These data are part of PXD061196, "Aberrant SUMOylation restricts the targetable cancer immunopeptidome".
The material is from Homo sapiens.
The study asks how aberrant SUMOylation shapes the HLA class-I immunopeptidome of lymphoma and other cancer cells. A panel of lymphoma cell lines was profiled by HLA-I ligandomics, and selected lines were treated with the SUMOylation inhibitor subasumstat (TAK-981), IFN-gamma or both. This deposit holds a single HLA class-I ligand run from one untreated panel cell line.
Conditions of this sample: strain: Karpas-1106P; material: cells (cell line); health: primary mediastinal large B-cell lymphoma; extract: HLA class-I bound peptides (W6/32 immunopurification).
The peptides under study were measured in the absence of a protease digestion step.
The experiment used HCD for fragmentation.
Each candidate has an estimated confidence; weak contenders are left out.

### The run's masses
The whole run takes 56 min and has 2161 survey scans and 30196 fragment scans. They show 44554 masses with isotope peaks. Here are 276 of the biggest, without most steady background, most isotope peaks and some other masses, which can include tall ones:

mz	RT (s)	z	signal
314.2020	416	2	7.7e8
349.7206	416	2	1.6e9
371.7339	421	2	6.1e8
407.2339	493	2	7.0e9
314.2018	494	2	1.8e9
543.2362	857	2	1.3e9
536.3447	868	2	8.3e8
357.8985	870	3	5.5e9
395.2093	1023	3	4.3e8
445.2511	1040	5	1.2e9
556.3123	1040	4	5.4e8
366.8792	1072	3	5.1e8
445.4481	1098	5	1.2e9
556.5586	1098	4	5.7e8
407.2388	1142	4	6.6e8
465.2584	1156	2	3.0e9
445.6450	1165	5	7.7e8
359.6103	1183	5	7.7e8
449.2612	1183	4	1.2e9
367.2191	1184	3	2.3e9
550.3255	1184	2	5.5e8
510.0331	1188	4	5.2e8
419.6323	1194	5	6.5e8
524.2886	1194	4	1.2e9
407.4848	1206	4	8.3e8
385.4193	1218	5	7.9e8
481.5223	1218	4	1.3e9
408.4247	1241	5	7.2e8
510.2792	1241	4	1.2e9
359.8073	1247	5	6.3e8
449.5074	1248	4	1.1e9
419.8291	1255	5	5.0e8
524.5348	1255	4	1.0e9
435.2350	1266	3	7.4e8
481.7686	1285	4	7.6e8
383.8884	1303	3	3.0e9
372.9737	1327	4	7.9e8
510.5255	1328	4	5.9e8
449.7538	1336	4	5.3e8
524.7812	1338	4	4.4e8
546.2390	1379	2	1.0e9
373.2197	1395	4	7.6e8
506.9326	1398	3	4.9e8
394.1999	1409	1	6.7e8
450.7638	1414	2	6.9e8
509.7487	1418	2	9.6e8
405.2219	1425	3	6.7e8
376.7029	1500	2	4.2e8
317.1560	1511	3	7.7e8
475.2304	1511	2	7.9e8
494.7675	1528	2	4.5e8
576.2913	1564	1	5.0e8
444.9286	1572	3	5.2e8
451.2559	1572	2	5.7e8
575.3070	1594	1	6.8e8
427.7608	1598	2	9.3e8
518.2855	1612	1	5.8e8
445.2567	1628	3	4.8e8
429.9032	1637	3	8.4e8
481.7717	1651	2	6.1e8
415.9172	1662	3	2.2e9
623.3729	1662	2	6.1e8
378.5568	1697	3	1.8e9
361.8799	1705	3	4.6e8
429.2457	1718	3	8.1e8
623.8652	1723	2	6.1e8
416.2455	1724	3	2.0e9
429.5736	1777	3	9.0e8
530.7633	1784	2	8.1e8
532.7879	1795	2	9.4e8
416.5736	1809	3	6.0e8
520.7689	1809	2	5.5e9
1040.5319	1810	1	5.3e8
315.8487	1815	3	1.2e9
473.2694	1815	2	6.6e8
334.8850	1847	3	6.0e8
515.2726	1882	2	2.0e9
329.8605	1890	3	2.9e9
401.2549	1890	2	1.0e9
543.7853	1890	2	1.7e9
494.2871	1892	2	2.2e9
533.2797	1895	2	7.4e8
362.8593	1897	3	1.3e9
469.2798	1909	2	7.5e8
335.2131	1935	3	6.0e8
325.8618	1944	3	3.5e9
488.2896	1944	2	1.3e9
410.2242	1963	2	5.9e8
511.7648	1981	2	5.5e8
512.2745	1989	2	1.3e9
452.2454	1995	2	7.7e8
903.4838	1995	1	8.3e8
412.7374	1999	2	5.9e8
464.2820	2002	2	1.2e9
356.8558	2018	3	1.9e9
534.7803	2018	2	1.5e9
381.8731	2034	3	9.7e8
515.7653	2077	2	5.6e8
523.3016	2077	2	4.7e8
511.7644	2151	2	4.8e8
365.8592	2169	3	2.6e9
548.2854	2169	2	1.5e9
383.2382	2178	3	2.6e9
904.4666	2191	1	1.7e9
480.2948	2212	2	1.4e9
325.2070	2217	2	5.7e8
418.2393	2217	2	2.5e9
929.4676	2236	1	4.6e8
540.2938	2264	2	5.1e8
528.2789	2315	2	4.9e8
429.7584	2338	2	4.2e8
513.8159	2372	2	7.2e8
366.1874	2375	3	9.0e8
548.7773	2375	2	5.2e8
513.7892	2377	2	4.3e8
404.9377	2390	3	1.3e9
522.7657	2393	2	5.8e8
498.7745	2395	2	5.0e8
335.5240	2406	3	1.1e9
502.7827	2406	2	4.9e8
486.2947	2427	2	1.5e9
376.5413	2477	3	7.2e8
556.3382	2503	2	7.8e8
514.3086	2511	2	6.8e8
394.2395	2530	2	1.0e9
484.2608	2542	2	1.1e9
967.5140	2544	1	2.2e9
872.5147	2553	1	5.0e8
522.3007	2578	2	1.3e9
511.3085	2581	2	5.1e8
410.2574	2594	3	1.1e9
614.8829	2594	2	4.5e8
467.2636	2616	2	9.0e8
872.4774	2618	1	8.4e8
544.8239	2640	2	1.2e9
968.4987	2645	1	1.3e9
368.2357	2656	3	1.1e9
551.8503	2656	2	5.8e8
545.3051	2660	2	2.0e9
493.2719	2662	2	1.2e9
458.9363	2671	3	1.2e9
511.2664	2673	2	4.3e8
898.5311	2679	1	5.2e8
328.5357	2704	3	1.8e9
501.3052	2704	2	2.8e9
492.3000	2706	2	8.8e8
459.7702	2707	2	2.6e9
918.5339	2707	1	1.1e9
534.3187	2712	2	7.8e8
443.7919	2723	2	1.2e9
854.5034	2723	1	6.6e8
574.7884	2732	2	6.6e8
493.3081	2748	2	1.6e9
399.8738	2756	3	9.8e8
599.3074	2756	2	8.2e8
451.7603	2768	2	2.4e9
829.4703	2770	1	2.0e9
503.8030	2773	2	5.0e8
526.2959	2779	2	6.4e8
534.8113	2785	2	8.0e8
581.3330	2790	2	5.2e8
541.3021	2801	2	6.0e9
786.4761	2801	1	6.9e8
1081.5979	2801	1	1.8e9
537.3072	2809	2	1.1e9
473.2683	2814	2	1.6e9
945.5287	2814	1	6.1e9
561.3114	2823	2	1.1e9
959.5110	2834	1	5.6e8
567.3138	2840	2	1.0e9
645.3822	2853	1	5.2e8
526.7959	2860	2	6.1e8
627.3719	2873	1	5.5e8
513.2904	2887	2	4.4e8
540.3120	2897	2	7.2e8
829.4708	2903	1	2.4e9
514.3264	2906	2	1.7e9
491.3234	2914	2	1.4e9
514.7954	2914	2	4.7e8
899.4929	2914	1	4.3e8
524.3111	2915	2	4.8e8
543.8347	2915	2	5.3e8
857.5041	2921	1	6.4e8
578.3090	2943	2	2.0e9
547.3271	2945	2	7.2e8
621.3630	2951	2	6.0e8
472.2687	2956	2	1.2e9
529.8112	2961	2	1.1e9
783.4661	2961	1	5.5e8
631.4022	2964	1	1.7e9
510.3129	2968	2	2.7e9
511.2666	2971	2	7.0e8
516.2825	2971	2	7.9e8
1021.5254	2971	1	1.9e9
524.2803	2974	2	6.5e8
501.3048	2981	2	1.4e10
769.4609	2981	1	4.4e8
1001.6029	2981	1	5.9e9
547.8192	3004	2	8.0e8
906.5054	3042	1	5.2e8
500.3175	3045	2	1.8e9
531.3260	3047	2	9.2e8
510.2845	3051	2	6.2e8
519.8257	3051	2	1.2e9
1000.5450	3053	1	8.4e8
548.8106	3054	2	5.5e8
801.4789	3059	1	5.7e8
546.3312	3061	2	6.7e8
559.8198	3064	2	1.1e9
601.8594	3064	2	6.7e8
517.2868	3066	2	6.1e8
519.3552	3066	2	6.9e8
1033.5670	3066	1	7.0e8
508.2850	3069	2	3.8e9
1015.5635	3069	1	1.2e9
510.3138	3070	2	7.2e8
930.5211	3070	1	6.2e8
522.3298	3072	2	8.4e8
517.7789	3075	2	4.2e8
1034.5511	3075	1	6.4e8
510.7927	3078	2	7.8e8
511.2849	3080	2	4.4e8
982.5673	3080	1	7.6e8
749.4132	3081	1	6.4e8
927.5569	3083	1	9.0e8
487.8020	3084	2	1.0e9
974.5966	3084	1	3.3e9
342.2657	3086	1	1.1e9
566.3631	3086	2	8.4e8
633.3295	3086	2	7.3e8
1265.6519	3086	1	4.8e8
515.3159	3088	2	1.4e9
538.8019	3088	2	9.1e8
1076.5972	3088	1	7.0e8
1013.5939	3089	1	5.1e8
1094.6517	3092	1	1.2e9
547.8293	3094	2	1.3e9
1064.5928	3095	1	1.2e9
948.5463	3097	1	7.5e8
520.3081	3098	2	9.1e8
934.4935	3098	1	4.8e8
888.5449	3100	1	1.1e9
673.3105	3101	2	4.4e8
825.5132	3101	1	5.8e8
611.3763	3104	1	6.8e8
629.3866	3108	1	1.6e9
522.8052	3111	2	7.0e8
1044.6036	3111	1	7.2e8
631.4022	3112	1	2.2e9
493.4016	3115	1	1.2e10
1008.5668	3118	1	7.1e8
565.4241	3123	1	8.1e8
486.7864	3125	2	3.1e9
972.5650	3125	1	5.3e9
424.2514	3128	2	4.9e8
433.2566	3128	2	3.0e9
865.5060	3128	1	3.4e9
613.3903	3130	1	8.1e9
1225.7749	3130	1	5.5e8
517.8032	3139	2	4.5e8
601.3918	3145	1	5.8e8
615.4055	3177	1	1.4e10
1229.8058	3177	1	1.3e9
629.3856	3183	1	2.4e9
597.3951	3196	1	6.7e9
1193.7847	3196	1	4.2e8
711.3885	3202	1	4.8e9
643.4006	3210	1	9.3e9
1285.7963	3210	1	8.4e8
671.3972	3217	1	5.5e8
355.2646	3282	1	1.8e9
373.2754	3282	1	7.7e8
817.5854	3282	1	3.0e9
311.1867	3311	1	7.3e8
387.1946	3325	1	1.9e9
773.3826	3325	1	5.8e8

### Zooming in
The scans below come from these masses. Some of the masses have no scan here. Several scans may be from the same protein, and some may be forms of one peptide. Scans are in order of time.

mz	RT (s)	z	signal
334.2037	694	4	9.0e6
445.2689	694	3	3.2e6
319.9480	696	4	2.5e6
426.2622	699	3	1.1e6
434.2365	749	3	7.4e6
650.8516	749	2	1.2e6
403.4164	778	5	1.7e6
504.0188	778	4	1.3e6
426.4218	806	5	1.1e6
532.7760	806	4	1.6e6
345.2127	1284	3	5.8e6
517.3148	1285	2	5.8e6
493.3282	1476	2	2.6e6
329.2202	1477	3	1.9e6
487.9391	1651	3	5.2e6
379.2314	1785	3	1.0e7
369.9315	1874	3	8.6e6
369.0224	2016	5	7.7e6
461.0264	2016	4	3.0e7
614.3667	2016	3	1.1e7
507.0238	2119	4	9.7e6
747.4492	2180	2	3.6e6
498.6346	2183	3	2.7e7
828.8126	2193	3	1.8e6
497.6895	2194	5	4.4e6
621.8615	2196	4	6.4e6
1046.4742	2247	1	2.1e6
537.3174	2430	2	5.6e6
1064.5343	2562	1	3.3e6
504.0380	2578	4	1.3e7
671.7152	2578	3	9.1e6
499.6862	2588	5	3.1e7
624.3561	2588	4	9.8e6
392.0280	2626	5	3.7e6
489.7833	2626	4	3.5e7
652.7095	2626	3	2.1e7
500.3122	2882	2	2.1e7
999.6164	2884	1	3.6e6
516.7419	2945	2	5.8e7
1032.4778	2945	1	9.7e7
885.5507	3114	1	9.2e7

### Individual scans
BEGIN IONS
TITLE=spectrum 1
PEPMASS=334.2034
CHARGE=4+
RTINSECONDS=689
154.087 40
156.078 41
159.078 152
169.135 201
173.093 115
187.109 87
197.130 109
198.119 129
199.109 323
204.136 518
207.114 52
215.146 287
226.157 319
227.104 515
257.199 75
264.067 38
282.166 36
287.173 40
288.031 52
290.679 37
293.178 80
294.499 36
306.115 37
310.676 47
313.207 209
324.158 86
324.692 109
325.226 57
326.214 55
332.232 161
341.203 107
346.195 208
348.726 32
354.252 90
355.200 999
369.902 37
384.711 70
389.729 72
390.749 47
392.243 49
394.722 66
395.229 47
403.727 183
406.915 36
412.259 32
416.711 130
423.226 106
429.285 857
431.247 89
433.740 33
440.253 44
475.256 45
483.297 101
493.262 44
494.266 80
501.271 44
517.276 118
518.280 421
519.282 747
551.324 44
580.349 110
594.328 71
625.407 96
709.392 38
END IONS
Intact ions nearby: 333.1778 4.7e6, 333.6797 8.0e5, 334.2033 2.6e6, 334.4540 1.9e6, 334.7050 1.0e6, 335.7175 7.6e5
Peptide: PEPVKSAPVPKKG (very strong)
From: Histone H2B type 1-M (H2BC14, Q99879)
Fragment matches: 159.078 int. SA | 169.135 int. PV-CO | 187.109 y2-NH3 | 197.130 int. PV | 199.109 a2 | 204.136 y2 | 215.146 y4++ | 226.157 int. PK | 227.104 b2 | 257.199 int. KK | 287.173 int. KSA | 310.676 b6-H2O++ | 313.207 y6++ | 324.158 b3 | 325.226 int. PVK | 332.232 y3 | 346.195 b7-H2O++ | 348.726 y7++ | 354.252 int. PKK | 355.200 b7++ | 369.902 y11+++ | 392.243 y8++ | 394.722 b8-H2O++ | 395.229 a4 | 403.727 b8++ | 412.259 y4-NH3 | 423.226 b4 | 429.285 y4 | 483.297 int. PVKSA | 551.324 b5 | 580.349 int. PVKSAP | 625.407 y6 | 709.392 b7

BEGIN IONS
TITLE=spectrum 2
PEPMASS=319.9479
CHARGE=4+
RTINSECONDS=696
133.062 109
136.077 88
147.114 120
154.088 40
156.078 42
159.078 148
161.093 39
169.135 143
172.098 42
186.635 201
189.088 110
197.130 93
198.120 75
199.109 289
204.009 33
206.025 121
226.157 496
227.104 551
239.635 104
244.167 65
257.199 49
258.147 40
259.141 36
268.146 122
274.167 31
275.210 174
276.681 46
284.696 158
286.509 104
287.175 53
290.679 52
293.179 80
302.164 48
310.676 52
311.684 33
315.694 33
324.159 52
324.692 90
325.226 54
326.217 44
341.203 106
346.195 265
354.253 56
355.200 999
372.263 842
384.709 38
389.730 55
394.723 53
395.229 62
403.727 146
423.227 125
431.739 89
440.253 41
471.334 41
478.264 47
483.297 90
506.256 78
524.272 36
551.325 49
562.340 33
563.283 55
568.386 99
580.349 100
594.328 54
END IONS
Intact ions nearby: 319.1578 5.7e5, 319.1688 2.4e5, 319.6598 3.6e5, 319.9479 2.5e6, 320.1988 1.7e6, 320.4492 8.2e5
Compared with scan 1, this peptide measures about 57.02 Da lighter. Recurring here: that scan's b2, b3, b4, b5, b7++ and b8++. Moved by the same mass, divided by the ion's charge: scan 1's y2 to 147.114 (y1 here), y3 to 275.210 (y2 here), y4 to 372.263 (y3 here), y4++ to 186.635 (y3++ here), y6 to 568.386 (y5 here).
Peptide: PEPVKSAPVPKK (very strong)
From: Histone H2B type 1-M (H2BC14, Q99879)
Fragment matches: 147.114 y1 | 159.078 int. SA | 169.135 int. PV-CO | 186.635 y3++ | 197.130 int. PV | 199.109 a2 | 226.157 int. PK | 227.104 b2 | 257.199 y2-H2O | 275.210 y2 | 284.696 y5++ | 287.175 int. KSA | 310.676 b6-H2O++ | 315.694 precursor-NH3++++ | 324.159 b3 | 325.226 int. PVK | 346.195 b7-H2O++ | 354.253 y3-H2O | 355.200 b7++ | 372.263 y3 | 394.723 b8-H2O++ | 395.229 a4 | 403.727 b8++ | 423.227 b4 | 471.334 y4 | 483.297 int. PVKSA | 551.325 b5 | 568.386 y5 | 580.349 int. PVKSAP

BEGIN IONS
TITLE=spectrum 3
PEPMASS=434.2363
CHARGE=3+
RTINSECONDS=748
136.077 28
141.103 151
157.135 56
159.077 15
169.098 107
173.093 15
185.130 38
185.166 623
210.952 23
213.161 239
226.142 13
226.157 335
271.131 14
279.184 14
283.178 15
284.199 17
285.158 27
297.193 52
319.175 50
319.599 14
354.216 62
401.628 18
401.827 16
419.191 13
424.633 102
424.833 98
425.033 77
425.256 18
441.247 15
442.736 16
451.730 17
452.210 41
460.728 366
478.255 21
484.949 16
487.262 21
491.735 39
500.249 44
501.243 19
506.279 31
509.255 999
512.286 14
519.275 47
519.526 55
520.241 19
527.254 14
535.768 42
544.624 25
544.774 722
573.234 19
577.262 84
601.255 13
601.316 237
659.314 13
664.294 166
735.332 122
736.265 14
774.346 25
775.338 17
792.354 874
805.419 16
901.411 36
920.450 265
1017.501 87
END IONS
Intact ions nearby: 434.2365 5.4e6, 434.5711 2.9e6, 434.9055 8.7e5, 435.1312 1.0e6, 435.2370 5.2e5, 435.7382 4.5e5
Peptide: VLAPKGASGTRED (very strong)
From: Cytochrome c oxidase subunit 5B, mitochondrial (COX5B, P10606)
Fragment matches: 141.103 int. AP-CO | 157.135 int. LA-CO | 159.077 int. AS | 169.098 int. AP | 185.130 int. LA | 185.166 a2 | 213.161 b2 | 226.157 int. PK | 283.178 int. PKG | 284.199 b3 | 297.193 int. APK | 354.216 int. APKG | 419.191 y3 | 441.247 int. PKGAS | 452.210 y9-NH3++ | 460.728 y9++ | 500.249 y10-H2O++ | 509.255 y10++ | 520.241 y4 | 535.768 y11-H2O++ | 544.774 y11++ | 577.262 y5 | 601.316 y12++ | 664.294 y6 | 735.332 y7 | 774.346 y8-H2O | 792.354 y8 | 920.450 y9 | 1017.501 y10

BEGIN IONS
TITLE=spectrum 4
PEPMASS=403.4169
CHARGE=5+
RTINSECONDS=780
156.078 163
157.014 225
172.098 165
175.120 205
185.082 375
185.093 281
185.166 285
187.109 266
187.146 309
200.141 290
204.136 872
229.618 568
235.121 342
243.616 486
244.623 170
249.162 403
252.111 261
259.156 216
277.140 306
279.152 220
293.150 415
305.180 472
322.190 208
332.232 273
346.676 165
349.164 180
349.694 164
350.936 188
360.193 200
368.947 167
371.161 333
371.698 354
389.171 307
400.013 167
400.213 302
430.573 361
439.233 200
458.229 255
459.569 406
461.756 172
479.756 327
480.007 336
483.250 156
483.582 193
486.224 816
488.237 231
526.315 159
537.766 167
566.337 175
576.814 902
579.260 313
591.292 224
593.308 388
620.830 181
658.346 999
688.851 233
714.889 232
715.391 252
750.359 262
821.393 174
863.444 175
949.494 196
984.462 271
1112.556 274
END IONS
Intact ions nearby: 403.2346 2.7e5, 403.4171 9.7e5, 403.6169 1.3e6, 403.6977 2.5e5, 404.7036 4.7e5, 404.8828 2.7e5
Peptide: PHNHVLYSNRSAAYAKKG (very strong)
From: Stress-induced-phosphoprotein 1 (STIP1, P31948)
Fragment matches: 187.109 y2-NH3 | 204.136 y2 | 235.121 b2 | 243.616 b4++ | 293.150 b5++ | 332.232 y3 | 349.164 b3 | 349.694 b6++ | 389.171 int. HNH | 400.013 precursor-NH3^5 | 400.213 precursor-NH3^5 isotope | 439.233 y12+++ | 458.229 a4 | 459.569 b12+++ | 483.250 b13+++ | 483.582 b13+++ isotope | 486.224 b4 | 488.237 int. HNHV | 566.337 y5 | 576.814 y11++ | 658.346 y12++ | 688.851 b12++ | 714.889 y13++ | 715.391 y13++ isotope | 949.494 y17-H2O++

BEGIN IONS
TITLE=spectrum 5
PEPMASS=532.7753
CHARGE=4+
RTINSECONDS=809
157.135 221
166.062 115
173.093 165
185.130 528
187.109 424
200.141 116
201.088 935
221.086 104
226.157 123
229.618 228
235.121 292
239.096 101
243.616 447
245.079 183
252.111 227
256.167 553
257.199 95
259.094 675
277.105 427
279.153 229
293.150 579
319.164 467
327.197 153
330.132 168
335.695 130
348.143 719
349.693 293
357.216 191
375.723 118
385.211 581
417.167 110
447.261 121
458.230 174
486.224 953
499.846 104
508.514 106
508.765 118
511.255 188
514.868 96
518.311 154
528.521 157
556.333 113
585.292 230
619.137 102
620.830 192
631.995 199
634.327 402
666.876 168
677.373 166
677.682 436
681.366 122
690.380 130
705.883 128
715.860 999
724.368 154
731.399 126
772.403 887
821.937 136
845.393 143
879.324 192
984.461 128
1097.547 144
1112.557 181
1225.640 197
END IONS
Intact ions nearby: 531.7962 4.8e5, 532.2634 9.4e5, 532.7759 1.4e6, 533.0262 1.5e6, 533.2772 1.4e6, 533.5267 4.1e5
Against scan 4, the neutral mass is about 115.02 Da heavier. Shared peaks include scan 4's b2, b4, b4++, b5++ and b6++. Moved by the same mass, divided by the ion's charge: that scan's y2 to 319.164 (y3 here), y3 to 447.261 (y4 here), y5 to 681.366 (y6 here), y11++ to 634.327 (y12++ here), y12++ to 715.860 (y13++ here).
Peptide: PHNHVLYSNRSAAYAKKGD (very strong)
From: Stress-induced-phosphoprotein 1 (STIP1, P31948)
Fragment matches: 235.121 b2 | 243.616 b4++ | 293.150 b5++ | 319.164 y3 | 349.693 b6++ | 447.261 y4 | 458.230 a4 | 486.224 b4 | 508.514 y18++++ | 508.765 y18++++ isotope | 528.521 precursor-NH3++++ | 585.292 b5 | 631.995 y17+++ | 634.327 y12++ | 677.682 y18+++ | 681.366 y6 | 715.860 y13++ | 724.368 b13++ | 772.403 y14++ | 821.937 y15++

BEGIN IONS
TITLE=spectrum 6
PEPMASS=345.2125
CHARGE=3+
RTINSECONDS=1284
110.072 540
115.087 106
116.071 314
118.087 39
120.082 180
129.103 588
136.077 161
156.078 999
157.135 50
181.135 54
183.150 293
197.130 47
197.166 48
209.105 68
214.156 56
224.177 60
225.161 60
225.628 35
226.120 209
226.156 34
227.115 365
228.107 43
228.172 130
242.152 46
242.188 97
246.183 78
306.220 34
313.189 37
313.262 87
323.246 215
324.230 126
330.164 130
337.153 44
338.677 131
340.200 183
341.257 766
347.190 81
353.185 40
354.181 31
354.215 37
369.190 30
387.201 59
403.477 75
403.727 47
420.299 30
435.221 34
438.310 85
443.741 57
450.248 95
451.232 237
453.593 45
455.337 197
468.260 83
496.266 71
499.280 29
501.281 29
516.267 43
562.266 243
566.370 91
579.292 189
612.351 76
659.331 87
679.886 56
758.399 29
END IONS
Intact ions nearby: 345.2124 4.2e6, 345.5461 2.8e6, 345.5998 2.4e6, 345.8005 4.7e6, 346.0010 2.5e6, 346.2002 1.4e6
Peptide: KLVPQQLAH (very strong)
From: Cytochrome c oxidase subunit 5B, mitochondrial (COX5B, P10606)
Fragment matches: 110.072 immonium H | 156.078 y1 | 197.130 int. VP | 209.105 y2-H2O | 214.156 int. QL-CO | 224.177 b2-H2O | 225.161 b2-NH3 | 226.120 y4-NH3++ | 227.115 y2 | 242.152 int. QL | 242.188 b2 | 313.189 int. QLA | 313.262 a3 | 323.246 b3-H2O | 324.230 b3-NH3 | 338.677 y6-NH3++ | 340.200 y3 | 341.257 b3 | 347.190 y6++ | 354.181 int. PQQ | 420.299 b4-H2O | 438.310 b4 | 450.248 y4-H2O | 451.232 y4-NH3 | 468.260 y4 | 566.370 b5 | 579.292 y5-NH3

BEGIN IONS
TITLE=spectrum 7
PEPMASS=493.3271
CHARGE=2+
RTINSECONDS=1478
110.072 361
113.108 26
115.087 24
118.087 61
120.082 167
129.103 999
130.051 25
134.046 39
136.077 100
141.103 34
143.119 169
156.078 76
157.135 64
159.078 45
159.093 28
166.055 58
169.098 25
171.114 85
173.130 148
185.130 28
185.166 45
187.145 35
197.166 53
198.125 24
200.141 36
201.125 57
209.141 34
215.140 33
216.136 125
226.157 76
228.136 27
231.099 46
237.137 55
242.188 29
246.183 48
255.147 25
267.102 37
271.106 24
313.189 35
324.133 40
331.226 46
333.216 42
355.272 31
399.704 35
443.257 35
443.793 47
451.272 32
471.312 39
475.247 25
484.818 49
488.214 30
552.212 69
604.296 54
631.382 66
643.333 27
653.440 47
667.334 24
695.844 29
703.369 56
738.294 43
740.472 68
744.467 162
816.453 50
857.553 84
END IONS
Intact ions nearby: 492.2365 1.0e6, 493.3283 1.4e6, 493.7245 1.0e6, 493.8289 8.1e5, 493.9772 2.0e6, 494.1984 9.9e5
Peptide: KLLAQVSKV (strong)
From: AT-rich interactive domain-containing protein 5A (ARID5A, Q03989)
Fragment matches: 118.087 y1 | 242.188 b2 | 246.183 y2 | 333.216 y3 | 355.272 b3 | 484.818 precursor-NH3++ | 631.382 y6 | 653.440 b6 | 740.472 b7 | 744.467 y7 | 857.553 y8

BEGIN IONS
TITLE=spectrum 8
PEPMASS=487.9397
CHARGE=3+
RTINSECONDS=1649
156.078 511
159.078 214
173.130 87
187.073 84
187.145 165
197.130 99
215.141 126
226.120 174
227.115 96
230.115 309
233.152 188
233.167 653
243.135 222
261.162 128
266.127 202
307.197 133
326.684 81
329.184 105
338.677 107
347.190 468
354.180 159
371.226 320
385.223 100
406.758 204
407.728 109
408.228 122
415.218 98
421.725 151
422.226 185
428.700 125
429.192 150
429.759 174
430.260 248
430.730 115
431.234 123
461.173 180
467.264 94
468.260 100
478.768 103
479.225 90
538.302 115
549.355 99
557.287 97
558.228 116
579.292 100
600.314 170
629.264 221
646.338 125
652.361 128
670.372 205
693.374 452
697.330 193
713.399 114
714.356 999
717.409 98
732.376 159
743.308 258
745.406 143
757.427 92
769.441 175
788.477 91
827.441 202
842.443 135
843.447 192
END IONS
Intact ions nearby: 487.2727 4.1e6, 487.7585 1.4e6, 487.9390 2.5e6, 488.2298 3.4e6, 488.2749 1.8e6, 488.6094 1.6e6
Relative to scan 6, this peptide measures about 428.18 Da heavier. Shared peaks include scan 6's y1, y2, y4 and y6++. Shifted by that mass: scan 6's b2 to 670.372 (b6 here), b3 to 769.441 (b7 here).
Peptide: GAHYKLVPQQLAH (very strong)
From: Cytochrome c oxidase subunit 5B, mitochondrial (COX5B, P10606)
Fragment matches: 156.078 y1 | 226.120 y4-NH3++ | 227.115 y2 | 266.127 b3 | 326.684 b6-H2O++ | 338.677 y6-NH3++ | 347.190 y6++ | 354.180 int. PQQ | 385.223 b7++ | 429.192 b4 | 467.264 int. PQQL | 468.260 y4 | 538.302 int. PQQLA | 557.287 b5 | 579.292 y5-NH3 | 652.361 b6-H2O | 670.372 b6 | 693.374 y6 | 769.441 b7

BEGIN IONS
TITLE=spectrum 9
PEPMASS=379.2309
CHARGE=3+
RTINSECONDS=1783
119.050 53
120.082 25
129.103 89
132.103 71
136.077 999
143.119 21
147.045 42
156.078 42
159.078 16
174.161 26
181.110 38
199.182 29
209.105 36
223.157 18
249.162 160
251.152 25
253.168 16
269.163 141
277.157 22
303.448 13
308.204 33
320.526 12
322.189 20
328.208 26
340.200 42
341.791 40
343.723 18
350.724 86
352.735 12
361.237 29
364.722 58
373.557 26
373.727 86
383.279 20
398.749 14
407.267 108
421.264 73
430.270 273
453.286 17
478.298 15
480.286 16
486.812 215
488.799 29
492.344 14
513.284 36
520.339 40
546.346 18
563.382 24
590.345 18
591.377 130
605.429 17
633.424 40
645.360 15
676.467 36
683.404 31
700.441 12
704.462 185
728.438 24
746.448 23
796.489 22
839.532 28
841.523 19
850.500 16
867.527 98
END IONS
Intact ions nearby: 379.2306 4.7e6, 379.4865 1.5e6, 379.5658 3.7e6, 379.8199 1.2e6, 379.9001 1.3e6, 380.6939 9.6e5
Peptide: YLIRHLAHI (very strong)
From: Rho GTPase-activating protein 31 (ARHGAP31, Q2M1Z3)
Fragment matches: 132.103 y1 | 136.077 immonium Y | 181.110 int. AH-CO | 209.105 int. AH | 249.162 a2 | 251.152 y2-H2O | 269.163 y2 | 277.157 b2 | 322.189 y3-H2O | 340.200 y3 | 373.557 precursor-NH3+++ | 373.727 y6++ | 383.279 int. LIR | 398.749 b6++ | 430.270 y7++ | 453.286 y4 | 478.298 y8-NH3++ | 486.812 y8++ | 520.339 int. LIRH | 546.346 b4 | 590.345 y5 | 683.404 b5 | 746.448 y6 | 796.489 b6 | 839.532 a7 | 850.500 b7-NH3 | 867.527 b7

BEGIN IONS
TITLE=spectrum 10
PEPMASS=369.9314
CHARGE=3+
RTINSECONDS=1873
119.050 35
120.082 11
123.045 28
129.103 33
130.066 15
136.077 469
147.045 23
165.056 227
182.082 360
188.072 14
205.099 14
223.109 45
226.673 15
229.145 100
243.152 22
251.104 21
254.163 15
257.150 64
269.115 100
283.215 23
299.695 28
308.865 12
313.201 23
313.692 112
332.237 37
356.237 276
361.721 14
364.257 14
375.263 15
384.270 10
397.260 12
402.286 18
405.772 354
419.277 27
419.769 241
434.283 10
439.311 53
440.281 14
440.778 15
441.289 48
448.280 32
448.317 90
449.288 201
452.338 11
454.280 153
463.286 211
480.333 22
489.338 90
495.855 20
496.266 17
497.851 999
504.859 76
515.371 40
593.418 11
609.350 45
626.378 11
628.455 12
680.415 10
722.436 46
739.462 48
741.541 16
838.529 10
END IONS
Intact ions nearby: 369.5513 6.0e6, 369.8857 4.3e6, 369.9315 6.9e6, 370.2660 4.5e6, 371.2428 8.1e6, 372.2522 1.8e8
Peptide: LPRLIIRKV (very strong)
From: Recombining binding protein suppressor of hairless (RBPJ, Q06330)
Fragment matches: 332.237 y8+++ | 364.257 precursor-NH3+++ | 402.286 y3 | 452.338 a4 | 480.333 b4 | 489.338 y8-NH3++ | 495.855 b8++ | 497.851 y8++ | 515.371 y4 | 593.418 b5 | 628.455 y5 | 741.541 y6

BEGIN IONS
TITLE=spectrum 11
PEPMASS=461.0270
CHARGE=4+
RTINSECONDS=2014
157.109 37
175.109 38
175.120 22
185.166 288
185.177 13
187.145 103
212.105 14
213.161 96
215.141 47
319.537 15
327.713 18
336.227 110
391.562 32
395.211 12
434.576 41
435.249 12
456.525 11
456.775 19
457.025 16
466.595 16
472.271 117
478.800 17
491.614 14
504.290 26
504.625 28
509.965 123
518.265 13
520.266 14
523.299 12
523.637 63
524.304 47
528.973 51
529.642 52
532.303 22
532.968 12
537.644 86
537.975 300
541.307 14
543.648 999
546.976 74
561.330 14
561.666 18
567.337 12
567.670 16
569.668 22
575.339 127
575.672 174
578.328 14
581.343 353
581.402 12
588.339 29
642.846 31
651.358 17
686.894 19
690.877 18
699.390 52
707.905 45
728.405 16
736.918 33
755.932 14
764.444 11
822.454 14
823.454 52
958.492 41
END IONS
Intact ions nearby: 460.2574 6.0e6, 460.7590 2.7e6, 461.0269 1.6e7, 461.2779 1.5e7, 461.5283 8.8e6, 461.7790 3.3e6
Peptide: VLTLLESEREARRLR (very strong)
From: Small ribosomal subunit protein eS28 (RPS28, P62857)
Fragment matches: 157.109 y1-H2O | 175.120 y1 | 185.166 a2 | 187.145 int. LT-CO | 213.161 b2 | 215.141 int. LT | 319.537 y7+++ | 327.713 y5-NH3++ | 336.227 y5++ | 391.562 y9+++ | 434.576 y10+++ | 456.525 precursor-H2O++++ | 456.775 precursor-H2O++++ isotope | 457.025 precursor-H2O++++ 2nd isotope | 466.595 b12+++ | 472.271 y11+++ | 478.800 y7++ | 509.965 y12+++ | 543.648 y13+++ | 578.328 y9-NH3++ | 581.343 y14+++ | 642.846 y10-NH3++ | 651.358 y10++ | 690.877 b12-NH3++ | 699.390 b12++ | 707.905 y11++ | 755.932 y12-NH3++ | 764.444 y12++

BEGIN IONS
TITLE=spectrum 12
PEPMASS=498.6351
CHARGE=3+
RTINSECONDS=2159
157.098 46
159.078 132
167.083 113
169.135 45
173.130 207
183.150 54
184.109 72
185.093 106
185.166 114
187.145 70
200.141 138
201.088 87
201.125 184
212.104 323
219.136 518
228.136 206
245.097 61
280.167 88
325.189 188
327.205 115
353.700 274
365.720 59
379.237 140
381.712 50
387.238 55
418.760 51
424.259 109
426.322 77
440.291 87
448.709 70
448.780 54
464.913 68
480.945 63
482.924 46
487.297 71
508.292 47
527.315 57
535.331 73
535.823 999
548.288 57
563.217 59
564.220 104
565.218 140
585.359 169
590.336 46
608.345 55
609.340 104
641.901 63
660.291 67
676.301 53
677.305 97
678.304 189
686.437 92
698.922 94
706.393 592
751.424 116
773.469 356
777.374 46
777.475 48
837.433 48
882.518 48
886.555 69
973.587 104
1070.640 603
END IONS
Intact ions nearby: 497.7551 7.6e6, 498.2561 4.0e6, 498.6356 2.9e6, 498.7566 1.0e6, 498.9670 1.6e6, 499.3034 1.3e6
Peptide: PNLVPSISNKRIVG (very strong)
From: Cytochrome c oxidase subunit 5B, mitochondrial (COX5B, P10606)
Fragment matches: 157.098 y2-H2O | 167.083 int. PS-H2O | 173.130 int. SI-CO | 184.109 a2 | 185.093 int. PS | 200.141 int. NL-CO | 201.125 int. SI | 212.104 b2 | 228.136 int. NL | 325.189 b3 | 327.205 int. NLV | 387.238 y7++ | 424.259 b4 | 487.297 y9++ | 527.315 y10-NH3++ | 535.823 y10++ | 585.359 y11++ | 590.336 b6-H2O | 608.345 b6 | 641.901 y12++ | 686.437 y6 | 698.922 y13++ | 773.469 y7 | 886.555 y8 | 973.587 y9 | 1070.640 y10

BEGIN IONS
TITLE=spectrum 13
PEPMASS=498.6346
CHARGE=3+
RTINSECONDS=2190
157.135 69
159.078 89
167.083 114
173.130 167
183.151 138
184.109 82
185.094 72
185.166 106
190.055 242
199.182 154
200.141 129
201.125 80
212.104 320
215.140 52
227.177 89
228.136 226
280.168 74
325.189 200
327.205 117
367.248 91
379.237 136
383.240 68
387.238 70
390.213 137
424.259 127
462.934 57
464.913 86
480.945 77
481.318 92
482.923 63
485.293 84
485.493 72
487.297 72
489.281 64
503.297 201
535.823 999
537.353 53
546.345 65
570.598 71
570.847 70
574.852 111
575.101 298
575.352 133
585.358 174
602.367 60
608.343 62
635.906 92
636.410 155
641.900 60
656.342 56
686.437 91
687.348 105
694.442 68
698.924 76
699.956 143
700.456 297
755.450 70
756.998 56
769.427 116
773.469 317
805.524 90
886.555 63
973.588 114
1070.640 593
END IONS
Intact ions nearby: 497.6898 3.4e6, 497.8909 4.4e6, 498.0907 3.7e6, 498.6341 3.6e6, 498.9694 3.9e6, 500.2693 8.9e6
Same precursor as scan 12. Shared peaks include that scan's y8, y9, y9++, y10, y10++, y11++, y12++ and y13++.
Peptide: PNLVPSISNKRIVG (very strong)
From: Cytochrome c oxidase subunit 5B, mitochondrial (COX5B, P10606)
Fragment matches: 167.083 int. PS-H2O | 173.130 int. SI-CO | 184.109 a2 | 185.094 int. PS | 200.141 int. NL-CO | 201.125 int. SI | 212.104 b2 | 228.136 int. NL | 325.189 b3 | 327.205 int. NLV | 387.238 y7++ | 424.259 b4 | 487.297 y9++ | 503.297 b5-H2O | 535.823 y10++ | 585.358 y11++ | 608.343 b6 | 641.900 y12++ | 686.437 y6 | 698.924 y13++ | 773.469 y7 | 886.555 y8 | 973.588 y9 | 1070.640 y10

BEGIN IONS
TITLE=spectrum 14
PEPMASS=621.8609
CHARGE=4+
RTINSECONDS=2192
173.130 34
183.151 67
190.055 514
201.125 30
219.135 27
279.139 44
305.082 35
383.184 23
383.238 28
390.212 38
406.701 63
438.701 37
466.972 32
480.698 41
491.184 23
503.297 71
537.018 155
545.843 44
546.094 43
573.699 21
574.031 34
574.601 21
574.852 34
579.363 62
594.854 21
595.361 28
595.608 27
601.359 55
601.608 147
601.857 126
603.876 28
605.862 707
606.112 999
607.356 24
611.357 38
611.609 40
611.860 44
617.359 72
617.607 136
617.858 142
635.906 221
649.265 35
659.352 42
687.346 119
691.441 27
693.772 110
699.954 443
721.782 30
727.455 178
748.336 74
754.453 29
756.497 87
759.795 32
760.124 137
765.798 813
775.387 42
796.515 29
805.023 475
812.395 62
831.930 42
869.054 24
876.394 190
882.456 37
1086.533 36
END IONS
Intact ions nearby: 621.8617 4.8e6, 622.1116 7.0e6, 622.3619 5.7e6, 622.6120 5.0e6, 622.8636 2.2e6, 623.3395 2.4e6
Peptide: [Acetyl]-M[Oxidation]DTSRVQPIKLARVTKVLGRTG (very strong)
From: Small ribosomal subunit protein eS28 (RPS28, P62857)
Fragment matches: 173.130 int. VT-CO | 190.055 b1 | 201.125 int. VT | 305.082 b2 | 390.212 y4 | 438.701 b7++ | 466.972 y13+++ | 503.297 y5 | 537.018 y15+++ | 545.843 y20++++ | 546.094 y20++++ isotope | 574.601 y21++++ | 574.852 y21++++ isotope | 579.363 y11++ | 605.862 precursor-CH4SO++++ | 606.112 precursor-CH4SO++++ isotope | 617.359 precursor-H2O++++ | 617.607 precursor-NH3++++ | 617.858 precursor-NH3++++ isotope | 635.906 y12++ | 649.265 b5 | 691.441 y13-NH3++ | 693.772 y19+++ | 699.954 y13++ | 727.455 y20+++ | 748.336 b6 | 756.497 y14++ | 765.798 y21+++ | 796.515 y15-NH3++ | 805.023 y15++ | 812.395 b7-CH4SO | 869.054 y16++ | 876.394 b7 | 1086.533 b9

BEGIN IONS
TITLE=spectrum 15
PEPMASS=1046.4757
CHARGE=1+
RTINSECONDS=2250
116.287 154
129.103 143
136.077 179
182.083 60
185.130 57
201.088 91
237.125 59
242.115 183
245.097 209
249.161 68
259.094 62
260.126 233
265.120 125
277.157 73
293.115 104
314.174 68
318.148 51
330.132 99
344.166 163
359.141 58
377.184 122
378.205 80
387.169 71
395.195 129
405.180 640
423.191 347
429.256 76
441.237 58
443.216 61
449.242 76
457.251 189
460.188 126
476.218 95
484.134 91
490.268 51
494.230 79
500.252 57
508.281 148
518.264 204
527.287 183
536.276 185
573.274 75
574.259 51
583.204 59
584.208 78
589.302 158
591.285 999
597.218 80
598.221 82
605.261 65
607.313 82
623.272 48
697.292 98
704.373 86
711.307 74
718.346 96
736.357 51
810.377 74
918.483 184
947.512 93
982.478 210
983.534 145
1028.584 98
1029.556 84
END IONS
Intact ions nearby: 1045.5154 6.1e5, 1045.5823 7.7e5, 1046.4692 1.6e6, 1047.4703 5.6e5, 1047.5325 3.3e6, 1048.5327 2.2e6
Peptide: SATYIAEEY (very strong)
From: DNA replication licensing factor MCM3 (MCM3, P25205)
Fragment matches: 136.077 immonium Y | 182.083 y1 | 260.126 b3 | 293.115 y2-H2O | 314.174 int. IAE | 330.132 int. AEE | 378.205 int. TYI | 395.195 a4 | 405.180 b4-H2O | 423.191 b4 | 443.216 int. IAEE | 449.242 int. ATYI | 508.281 a5 | 518.264 b5-H2O | 536.276 b5 | 589.302 b6-H2O | 607.313 b6 | 718.346 b7-H2O | 736.357 b7

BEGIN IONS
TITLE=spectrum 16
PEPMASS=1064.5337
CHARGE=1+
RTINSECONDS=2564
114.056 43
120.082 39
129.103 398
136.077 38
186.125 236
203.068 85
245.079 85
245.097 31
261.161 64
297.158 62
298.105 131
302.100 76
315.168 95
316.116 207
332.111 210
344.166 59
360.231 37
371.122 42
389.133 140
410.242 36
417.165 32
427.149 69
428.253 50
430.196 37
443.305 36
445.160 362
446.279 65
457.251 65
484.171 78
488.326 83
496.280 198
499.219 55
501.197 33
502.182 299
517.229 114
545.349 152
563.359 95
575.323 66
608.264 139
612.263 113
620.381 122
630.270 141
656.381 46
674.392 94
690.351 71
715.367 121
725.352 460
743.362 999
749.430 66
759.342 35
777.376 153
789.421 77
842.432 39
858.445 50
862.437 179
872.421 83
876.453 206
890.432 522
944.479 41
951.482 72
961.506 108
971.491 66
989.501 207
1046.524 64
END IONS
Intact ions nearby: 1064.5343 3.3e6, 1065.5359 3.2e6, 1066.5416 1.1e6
Peptide: [Acetyl]-ASDEGKLFVG (very strong)
From: Cold-inducible RNA-binding protein (CIRBP, Q14011)
Fragment matches: 114.056 b1 | 120.082 immonium F | 186.125 int. GK | 203.068 int. SD | 245.079 int. DE | 261.161 int. LF | 297.158 int. EGK-H2O | 302.100 int. DEG | 315.168 int. EGK | 316.116 b3 | 332.111 int. SDE | 360.231 int. LFV | 389.133 int. SDEG | 417.165 a4 | 428.253 int. EGKL | 430.196 int. DEGK | 445.160 b4 | 446.279 int. GKLF | 484.171 b5-H2O | 488.326 int. KLFV | 502.182 b5 | 563.359 y5 | 612.263 b6-H2O | 620.381 y6 | 715.367 a7 | 725.352 b7-H2O | 743.362 b7 | 749.430 y7 | 862.437 a8 | 872.421 b8-H2O | 890.432 b8 | 951.482 y9 | 961.506 a9 | 971.491 b9-H2O | 989.501 b9 | 1046.524 precursor-H2O

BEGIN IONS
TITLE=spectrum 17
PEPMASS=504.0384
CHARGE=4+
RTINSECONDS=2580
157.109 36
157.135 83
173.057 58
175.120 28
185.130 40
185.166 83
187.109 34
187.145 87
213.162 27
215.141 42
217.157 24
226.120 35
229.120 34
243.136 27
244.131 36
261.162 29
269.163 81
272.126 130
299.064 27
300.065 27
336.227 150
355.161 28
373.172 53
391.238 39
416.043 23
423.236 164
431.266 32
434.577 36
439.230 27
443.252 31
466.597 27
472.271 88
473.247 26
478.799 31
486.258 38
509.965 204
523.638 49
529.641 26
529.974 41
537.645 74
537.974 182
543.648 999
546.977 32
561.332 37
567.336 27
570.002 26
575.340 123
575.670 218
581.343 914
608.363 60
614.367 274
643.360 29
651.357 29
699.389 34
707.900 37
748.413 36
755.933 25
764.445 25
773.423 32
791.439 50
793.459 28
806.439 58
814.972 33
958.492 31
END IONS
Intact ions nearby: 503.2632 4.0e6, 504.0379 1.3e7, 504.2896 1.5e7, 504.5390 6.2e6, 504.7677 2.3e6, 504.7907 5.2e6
Compared with scan 11, this peptide measures about 172.05 Da heavier. Shared peaks include that scan's y10++, y10+++, y11++, y11+++, y12++, y12+++, y13+++ and y14+++.
Peptide: GDVLTLLESEREARRLR (very strong)
From: Small ribosomal subunit protein eS28 (RPS28, P62857)
Fragment matches: 157.109 y1-H2O | 173.057 b2 | 175.120 y1 | 185.166 int. VL-CO | 187.145 int. LT-CO | 213.162 int. VL | 215.141 int. LT | 243.136 int. LE | 244.131 a3 | 272.126 b3 | 336.227 y5++ | 434.577 y10+++ | 443.252 int. LLES | 472.271 y11+++ | 478.799 y7++ | 486.258 b5 | 509.965 y12+++ | 543.648 y13+++ | 581.343 y14+++ | 614.367 y15+++ | 651.357 y10++ | 699.389 y11-NH3++ | 707.900 y11++ | 755.933 y12-NH3++ | 764.445 y12++ | 814.972 y13++

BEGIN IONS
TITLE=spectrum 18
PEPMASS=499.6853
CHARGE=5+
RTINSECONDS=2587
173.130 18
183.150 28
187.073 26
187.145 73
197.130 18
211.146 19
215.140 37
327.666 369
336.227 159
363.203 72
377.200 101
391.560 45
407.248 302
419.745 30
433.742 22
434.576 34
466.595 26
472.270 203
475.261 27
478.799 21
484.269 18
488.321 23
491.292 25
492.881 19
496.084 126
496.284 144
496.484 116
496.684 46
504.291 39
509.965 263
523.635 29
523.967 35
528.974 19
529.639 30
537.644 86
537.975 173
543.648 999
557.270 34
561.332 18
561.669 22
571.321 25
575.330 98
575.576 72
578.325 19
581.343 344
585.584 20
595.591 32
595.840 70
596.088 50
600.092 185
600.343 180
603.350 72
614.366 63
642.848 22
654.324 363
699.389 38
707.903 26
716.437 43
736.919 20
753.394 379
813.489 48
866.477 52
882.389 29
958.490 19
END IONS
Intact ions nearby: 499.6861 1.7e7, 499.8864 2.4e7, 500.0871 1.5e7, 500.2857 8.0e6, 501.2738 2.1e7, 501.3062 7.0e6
Against scan 17, the neutral mass is about 481.27 Da heavier. The peaks in common include that scan's y7++, y10+++, y11++, y11+++, y12+++, y13+++, y14+++ and y15+++. Shifted by that mass: scan 17's b2 to 654.324 (b6 here), b3 to 753.394 (b7 here).
Peptide: PVREGDVLTLLESEREARRLR (very strong)
From: Small ribosomal subunit protein eS28 (RPS28, P62857)
Fragment matches: 187.073 int. EG | 187.145 int. LT-CO | 197.130 b2 | 215.140 int. LT | 327.666 b6++ | 336.227 y5++ | 377.200 b7++ | 391.560 y9+++ | 433.742 b8++ | 434.576 y10+++ | 472.270 y11+++ | 475.261 b9-H2O++ | 478.799 y7++ | 484.269 b9++ | 496.084 precursor-H2O^5 | 496.284 precursor-NH3^5 | 496.484 precursor-NH3^5 isotope | 496.684 precursor-NH3^5 2nd isotope | 509.965 y12+++ | 543.648 y13+++ | 578.325 y9-NH3++ | 581.343 y14+++ | 614.366 y15+++ | 642.848 y10-NH3++ | 654.324 b6 | 699.389 y11-NH3++ | 707.903 y11++ | 753.394 b7 | 866.477 b8

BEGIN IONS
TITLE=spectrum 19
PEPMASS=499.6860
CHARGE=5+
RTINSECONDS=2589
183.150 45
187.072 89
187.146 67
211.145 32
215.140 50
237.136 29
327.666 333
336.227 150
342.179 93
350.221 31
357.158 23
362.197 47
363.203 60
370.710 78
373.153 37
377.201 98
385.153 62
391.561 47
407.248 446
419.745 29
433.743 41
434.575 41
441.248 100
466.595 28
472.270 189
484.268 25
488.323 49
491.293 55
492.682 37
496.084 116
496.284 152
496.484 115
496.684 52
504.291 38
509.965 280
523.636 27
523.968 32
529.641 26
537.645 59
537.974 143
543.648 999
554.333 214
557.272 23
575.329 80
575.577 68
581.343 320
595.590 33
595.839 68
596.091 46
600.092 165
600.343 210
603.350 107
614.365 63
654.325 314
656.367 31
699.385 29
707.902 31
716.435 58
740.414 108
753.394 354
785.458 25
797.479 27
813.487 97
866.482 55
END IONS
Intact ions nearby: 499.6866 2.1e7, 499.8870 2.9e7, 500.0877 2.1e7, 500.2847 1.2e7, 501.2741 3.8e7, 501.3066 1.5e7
The same precursor as scan 18 and at about the same time. Shared peaks include that scan's y9+++, y10+++, y11++, y11+++, y12+++, y13+++, y14+++ and y15+++.
Peptide: PVREGDVLTLLESEREARRLR (strong)
From: Small ribosomal subunit protein eS28 (RPS28, P62857)
Fragment matches: 187.072 int. EG | 187.146 int. LT-CO | 215.140 int. LT | 327.666 b6++ | 336.227 y5++ | 377.201 b7++ | 391.561 y9+++ | 433.743 b8++ | 434.575 y10+++ | 472.270 y11+++ | 484.268 b9++ | 496.084 precursor-H2O^5 | 496.284 precursor-NH3^5 | 496.484 precursor-NH3^5 isotope | 496.684 precursor-NH3^5 2nd isotope | 509.965 y12+++ | 543.648 y13+++ | 581.343 y14+++ | 614.365 y15+++ | 654.325 b6 | 699.385 y11-NH3++ | 707.902 y11++ | 753.394 b7 | 866.482 b8

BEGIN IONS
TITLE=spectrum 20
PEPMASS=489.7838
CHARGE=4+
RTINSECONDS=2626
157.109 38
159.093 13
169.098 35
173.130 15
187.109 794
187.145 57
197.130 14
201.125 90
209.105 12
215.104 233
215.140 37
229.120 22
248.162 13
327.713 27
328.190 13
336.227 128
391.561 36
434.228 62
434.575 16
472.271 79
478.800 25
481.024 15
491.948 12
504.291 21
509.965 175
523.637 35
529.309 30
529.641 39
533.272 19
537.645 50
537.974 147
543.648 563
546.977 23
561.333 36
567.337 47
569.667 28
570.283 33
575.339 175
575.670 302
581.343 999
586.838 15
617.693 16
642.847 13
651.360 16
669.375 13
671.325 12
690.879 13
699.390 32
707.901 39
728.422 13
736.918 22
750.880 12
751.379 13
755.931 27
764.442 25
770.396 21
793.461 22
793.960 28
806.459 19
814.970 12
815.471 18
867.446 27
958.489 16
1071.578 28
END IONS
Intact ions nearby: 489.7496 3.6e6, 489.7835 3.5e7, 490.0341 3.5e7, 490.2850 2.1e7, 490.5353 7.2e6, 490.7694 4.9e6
Compared with scan 17, the neutral mass is about 57.02 Da lighter. The peaks in common include that scan's y10+++, y11++, y11+++, y12++, y12+++, y13++, y13+++ and y14+++. Moved by the same mass: scan 17's b3 to 215.104 (b2 here).
Peptide: DVLTLLESEREARRLR (very strong)
From: Small ribosomal subunit protein eS28 (RPS28, P62857)
Fragment matches: 157.109 y1-H2O | 187.109 a2 | 187.145 int. LT-CO | 197.130 int. LT-H2O | 215.104 b2 | 215.140 int. LT | 327.713 y5-NH3++ | 328.190 b3 | 336.227 y5++ | 391.561 y9+++ | 434.575 y10+++ | 472.271 y11+++ | 478.800 y7++ | 509.965 y12+++ | 543.648 y13+++ | 581.343 y14+++ | 586.838 y9++ | 642.847 y10-NH3++ | 651.360 y10++ | 699.390 y11-NH3++ | 707.901 y11++ | 755.931 y12-NH3++ | 764.442 y12++ | 806.459 y13-NH3++ | 814.970 y13++ | 815.471 y13++ isotope

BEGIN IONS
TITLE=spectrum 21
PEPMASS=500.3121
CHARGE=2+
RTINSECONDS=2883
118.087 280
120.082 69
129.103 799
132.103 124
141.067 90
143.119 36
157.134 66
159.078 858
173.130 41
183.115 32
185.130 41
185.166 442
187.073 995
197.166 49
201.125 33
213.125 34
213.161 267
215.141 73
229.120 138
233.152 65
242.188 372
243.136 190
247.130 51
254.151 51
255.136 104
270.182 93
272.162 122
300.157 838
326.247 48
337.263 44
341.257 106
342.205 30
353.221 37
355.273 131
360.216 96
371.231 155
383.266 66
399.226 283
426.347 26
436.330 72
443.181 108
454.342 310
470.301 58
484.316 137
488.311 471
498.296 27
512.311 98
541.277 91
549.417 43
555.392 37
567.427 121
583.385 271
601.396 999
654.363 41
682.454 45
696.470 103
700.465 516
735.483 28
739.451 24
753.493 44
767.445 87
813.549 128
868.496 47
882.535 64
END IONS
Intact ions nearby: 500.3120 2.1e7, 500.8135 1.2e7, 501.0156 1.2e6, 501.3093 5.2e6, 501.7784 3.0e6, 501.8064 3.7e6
Peptide: DALVIKLEV (very strong)
From: StAR-related lipid transfer protein 7, mitochondrial (STARD7, Q9NQZ5)
Fragment matches: 118.087 y1 | 157.134 int. AL-CO | 159.078 a2 | 185.130 int. AL | 185.166 int. LV-CO | 187.073 b2 | 213.161 int. LV | 215.141 int. LE-CO | 229.120 y2-H2O | 242.188 int. IK | 243.136 int. LE | 247.130 y2 | 272.162 a3 | 300.157 b3 | 326.247 int. LVI | 341.257 int. VIK | 342.205 y3-H2O | 355.273 int. IKL | 360.216 y3 | 371.231 a4 | 399.226 b4 | 454.342 int. LVIK | 470.301 y4-H2O | 484.316 a5 | 488.311 y4 | 512.311 b5 | 583.385 y5-H2O | 601.396 y5 | 682.454 y6-H2O | 700.465 y6 | 735.483 b7-H2O | 753.493 b7 | 813.549 y7 | 882.535 b8

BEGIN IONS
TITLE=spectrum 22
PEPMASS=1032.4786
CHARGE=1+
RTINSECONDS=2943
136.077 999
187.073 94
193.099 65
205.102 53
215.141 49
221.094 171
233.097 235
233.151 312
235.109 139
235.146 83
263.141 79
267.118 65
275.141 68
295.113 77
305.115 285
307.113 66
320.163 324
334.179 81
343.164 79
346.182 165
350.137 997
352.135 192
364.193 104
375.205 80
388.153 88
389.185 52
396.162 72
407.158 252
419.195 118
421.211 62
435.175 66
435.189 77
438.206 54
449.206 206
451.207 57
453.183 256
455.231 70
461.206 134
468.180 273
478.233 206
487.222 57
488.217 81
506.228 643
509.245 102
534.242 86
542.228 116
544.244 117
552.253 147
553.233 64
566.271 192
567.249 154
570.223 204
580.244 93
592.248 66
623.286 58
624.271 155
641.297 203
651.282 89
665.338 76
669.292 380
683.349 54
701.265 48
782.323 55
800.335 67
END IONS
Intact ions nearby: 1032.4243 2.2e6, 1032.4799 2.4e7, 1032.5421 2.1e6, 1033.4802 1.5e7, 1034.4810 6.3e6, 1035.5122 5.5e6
Peptide: DAYVGYMTI (very strong)
From: F-box only protein 11 (FBXO11, Q86XK2)
Fragment matches: 136.077 immonium Y | 187.073 b2 | 193.099 int. GY-CO | 205.102 int. MT-CO | 215.141 y2-H2O | 221.094 int. GY | 233.097 int. MT | 233.151 y2 | 235.109 int. AY | 235.146 int. YV-CO | 263.141 int. YV | 267.118 int. YM-CO | 295.113 int. YM | 320.163 int. YVG | 334.179 int. AYV | 346.182 y3-H2O | 350.137 b3 | 352.135 int. GYM | 364.193 y3 | 396.162 int. YMT | 421.211 a4 | 449.206 b4 | 451.207 int. VGYM | 453.183 int. GYMT | 478.233 a5 | 488.217 b5-H2O | 506.228 b5 | 509.245 y4-H2O | 566.271 y5-H2O | 641.297 a6 | 651.282 b6-H2O | 665.338 y6-H2O | 669.292 b6 | 683.349 y6 | 782.323 b7-H2O | 800.335 b7

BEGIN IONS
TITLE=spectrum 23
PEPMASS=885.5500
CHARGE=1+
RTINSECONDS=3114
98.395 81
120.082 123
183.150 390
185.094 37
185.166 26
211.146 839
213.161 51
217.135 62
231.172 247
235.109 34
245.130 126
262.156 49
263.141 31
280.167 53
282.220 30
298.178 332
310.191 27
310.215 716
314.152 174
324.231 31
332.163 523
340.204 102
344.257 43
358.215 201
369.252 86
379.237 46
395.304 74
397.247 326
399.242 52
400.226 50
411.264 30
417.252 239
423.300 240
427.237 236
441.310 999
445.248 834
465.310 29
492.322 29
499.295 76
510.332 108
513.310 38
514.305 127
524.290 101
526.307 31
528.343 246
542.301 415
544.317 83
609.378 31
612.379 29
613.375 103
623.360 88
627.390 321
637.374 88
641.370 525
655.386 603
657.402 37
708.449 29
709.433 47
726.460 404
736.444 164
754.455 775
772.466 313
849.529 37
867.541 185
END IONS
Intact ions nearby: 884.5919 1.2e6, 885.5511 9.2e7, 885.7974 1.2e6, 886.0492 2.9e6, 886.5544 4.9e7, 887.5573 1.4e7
Peptide: LPFSPLVI (very strong)
From: AT-rich interactive domain-containing protein 5A (ARID5A, Q03989)
Fragment matches: 120.082 immonium F | 183.150 a2 | 185.094 int. SP | 211.146 b2 | 213.161 y2-H2O | 217.135 int. PF-CO | 231.172 y2 | 235.109 int. FS | 245.130 int. PF | 280.167 int. SPL-H2O | 298.178 int. SPL | 310.215 int. PLV | 314.152 int. PFS-H2O | 332.163 int. PFS | 344.257 y3 | 358.215 b3 | 397.247 int. SPLV | 417.252 a4 | 423.300 y4-H2O | 427.237 b4-H2O | 441.310 y4 | 445.248 b4 | 510.332 y5-H2O | 514.305 a5 | 524.290 b5-H2O | 528.343 y5 | 542.301 b5 | 627.390 a6 | 637.374 b6-H2O | 641.370 int. PFSPLV | 655.386 b6 | 657.402 y6-H2O | 726.460 a7 | 736.444 b7-H2O | 754.455 b7 | 772.466 y7 | 867.541 precursor-H2O

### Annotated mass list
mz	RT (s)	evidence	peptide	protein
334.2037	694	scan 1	PEPVKSAPVPKKG	H2BC14
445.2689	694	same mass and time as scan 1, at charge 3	PEPVKSAPVPKKG	H2BC14
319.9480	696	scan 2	PEPVKSAPVPKK	H2BC14
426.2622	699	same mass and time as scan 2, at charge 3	PEPVKSAPVPKK	H2BC14
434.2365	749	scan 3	VLAPKGASGTRED	COX5B
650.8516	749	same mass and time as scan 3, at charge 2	VLAPKGASGTRED	COX5B
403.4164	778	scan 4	PHNHVLYSNRSAAYAKKG	STIP1
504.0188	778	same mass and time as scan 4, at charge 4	PHNHVLYSNRSAAYAKKG	STIP1
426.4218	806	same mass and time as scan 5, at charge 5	PHNHVLYSNRSAAYAKKGD	STIP1
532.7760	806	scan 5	PHNHVLYSNRSAAYAKKGD	STIP1
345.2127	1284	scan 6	KLVPQQLAH	COX5B
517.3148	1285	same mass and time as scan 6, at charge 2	KLVPQQLAH	COX5B
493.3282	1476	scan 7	KLLAQVSKV	ARID5A
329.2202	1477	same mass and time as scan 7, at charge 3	KLLAQVSKV	ARID5A
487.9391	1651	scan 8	GAHYKLVPQQLAH	COX5B
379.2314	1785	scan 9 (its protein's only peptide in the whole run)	YLIRHLAHI	ARHGAP31 (rests on one peptide)
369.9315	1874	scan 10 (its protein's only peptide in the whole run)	LPRLIIRKV	RBPJ (rests on one peptide)
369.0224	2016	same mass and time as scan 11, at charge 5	VLTLLESEREARRLR	RPS28
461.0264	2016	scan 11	VLTLLESEREARRLR	RPS28
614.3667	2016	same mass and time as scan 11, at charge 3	VLTLLESEREARRLR	RPS28
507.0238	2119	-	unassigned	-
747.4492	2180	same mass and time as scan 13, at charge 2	PNLVPSISNKRIVG	COX5B
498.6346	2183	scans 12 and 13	PNLVPSISNKRIVG	COX5B
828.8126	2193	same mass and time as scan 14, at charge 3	[Acetyl]-M[Oxidation]DTSRVQPIKLARVTKVLGRTG	RPS28
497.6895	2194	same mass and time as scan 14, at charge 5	[Acetyl]-M[Oxidation]DTSRVQPIKLARVTKVLGRTG	RPS28
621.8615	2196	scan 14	[Acetyl]-M[Oxidation]DTSRVQPIKLARVTKVLGRTG	RPS28
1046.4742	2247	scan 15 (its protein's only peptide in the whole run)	SATYIAEEY	MCM3 (rests on one peptide)
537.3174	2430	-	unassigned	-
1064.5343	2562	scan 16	[Acetyl]-ASDEGKLFVG	CIRBP
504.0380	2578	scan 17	GDVLTLLESEREARRLR	RPS28
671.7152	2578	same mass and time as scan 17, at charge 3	GDVLTLLESEREARRLR	RPS28
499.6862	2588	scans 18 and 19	PVREGDVLTLLESEREARRLR	RPS28
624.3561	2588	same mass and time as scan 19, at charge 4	PVREGDVLTLLESEREARRLR	RPS28
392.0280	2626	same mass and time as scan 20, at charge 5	DVLTLLESEREARRLR	RPS28
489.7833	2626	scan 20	DVLTLLESEREARRLR	RPS28
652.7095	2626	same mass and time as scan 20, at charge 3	DVLTLLESEREARRLR	RPS28
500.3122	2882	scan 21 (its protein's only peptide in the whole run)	DALVIKLEV	STARD7 (rests on one peptide)
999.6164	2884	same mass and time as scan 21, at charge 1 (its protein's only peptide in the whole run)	DALVIKLEV	STARD7 (rests on one peptide)
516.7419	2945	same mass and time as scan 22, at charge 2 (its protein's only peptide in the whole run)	DAYVGYMTI	FBXO11 (rests on one peptide)
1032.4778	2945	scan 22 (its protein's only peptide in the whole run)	DAYVGYMTI	FBXO11 (rests on one peptide)
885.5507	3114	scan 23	LPFSPLVI	ARID5A

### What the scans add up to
- Scans 1 and 2: 2 peptides of Histone H2B type 1-M (H2BC14, Q99879). These scans cover residues 2-14 of its 126 residues.
- Scans 3, 6, 8, 12 and 13: 4 peptides of Cytochrome c oxidase subunit 5B, mitochondrial (COX5B, P10606). These scans cover residues 64-90 and 117-129 of its 129 residues.
- Scans 4 and 5: 2 peptides of Stress-induced-phosphoprotein 1 (STIP1, P31948). These scans cover residues 35-53 of its 543 residues.
- Scans 7 and 23: 2 peptides of AT-rich interactive domain-containing protein 5A (ARID5A, Q03989). These scans cover residues 262-270 and 524-531 of its 594 residues.
- Scans 11, 14, 17, 18, 19 and 20: 5 peptides of Small ribosomal subunit protein eS28 (RPS28, P62857). These scans cover residues 1-22 and 49-69 of its 69 residues.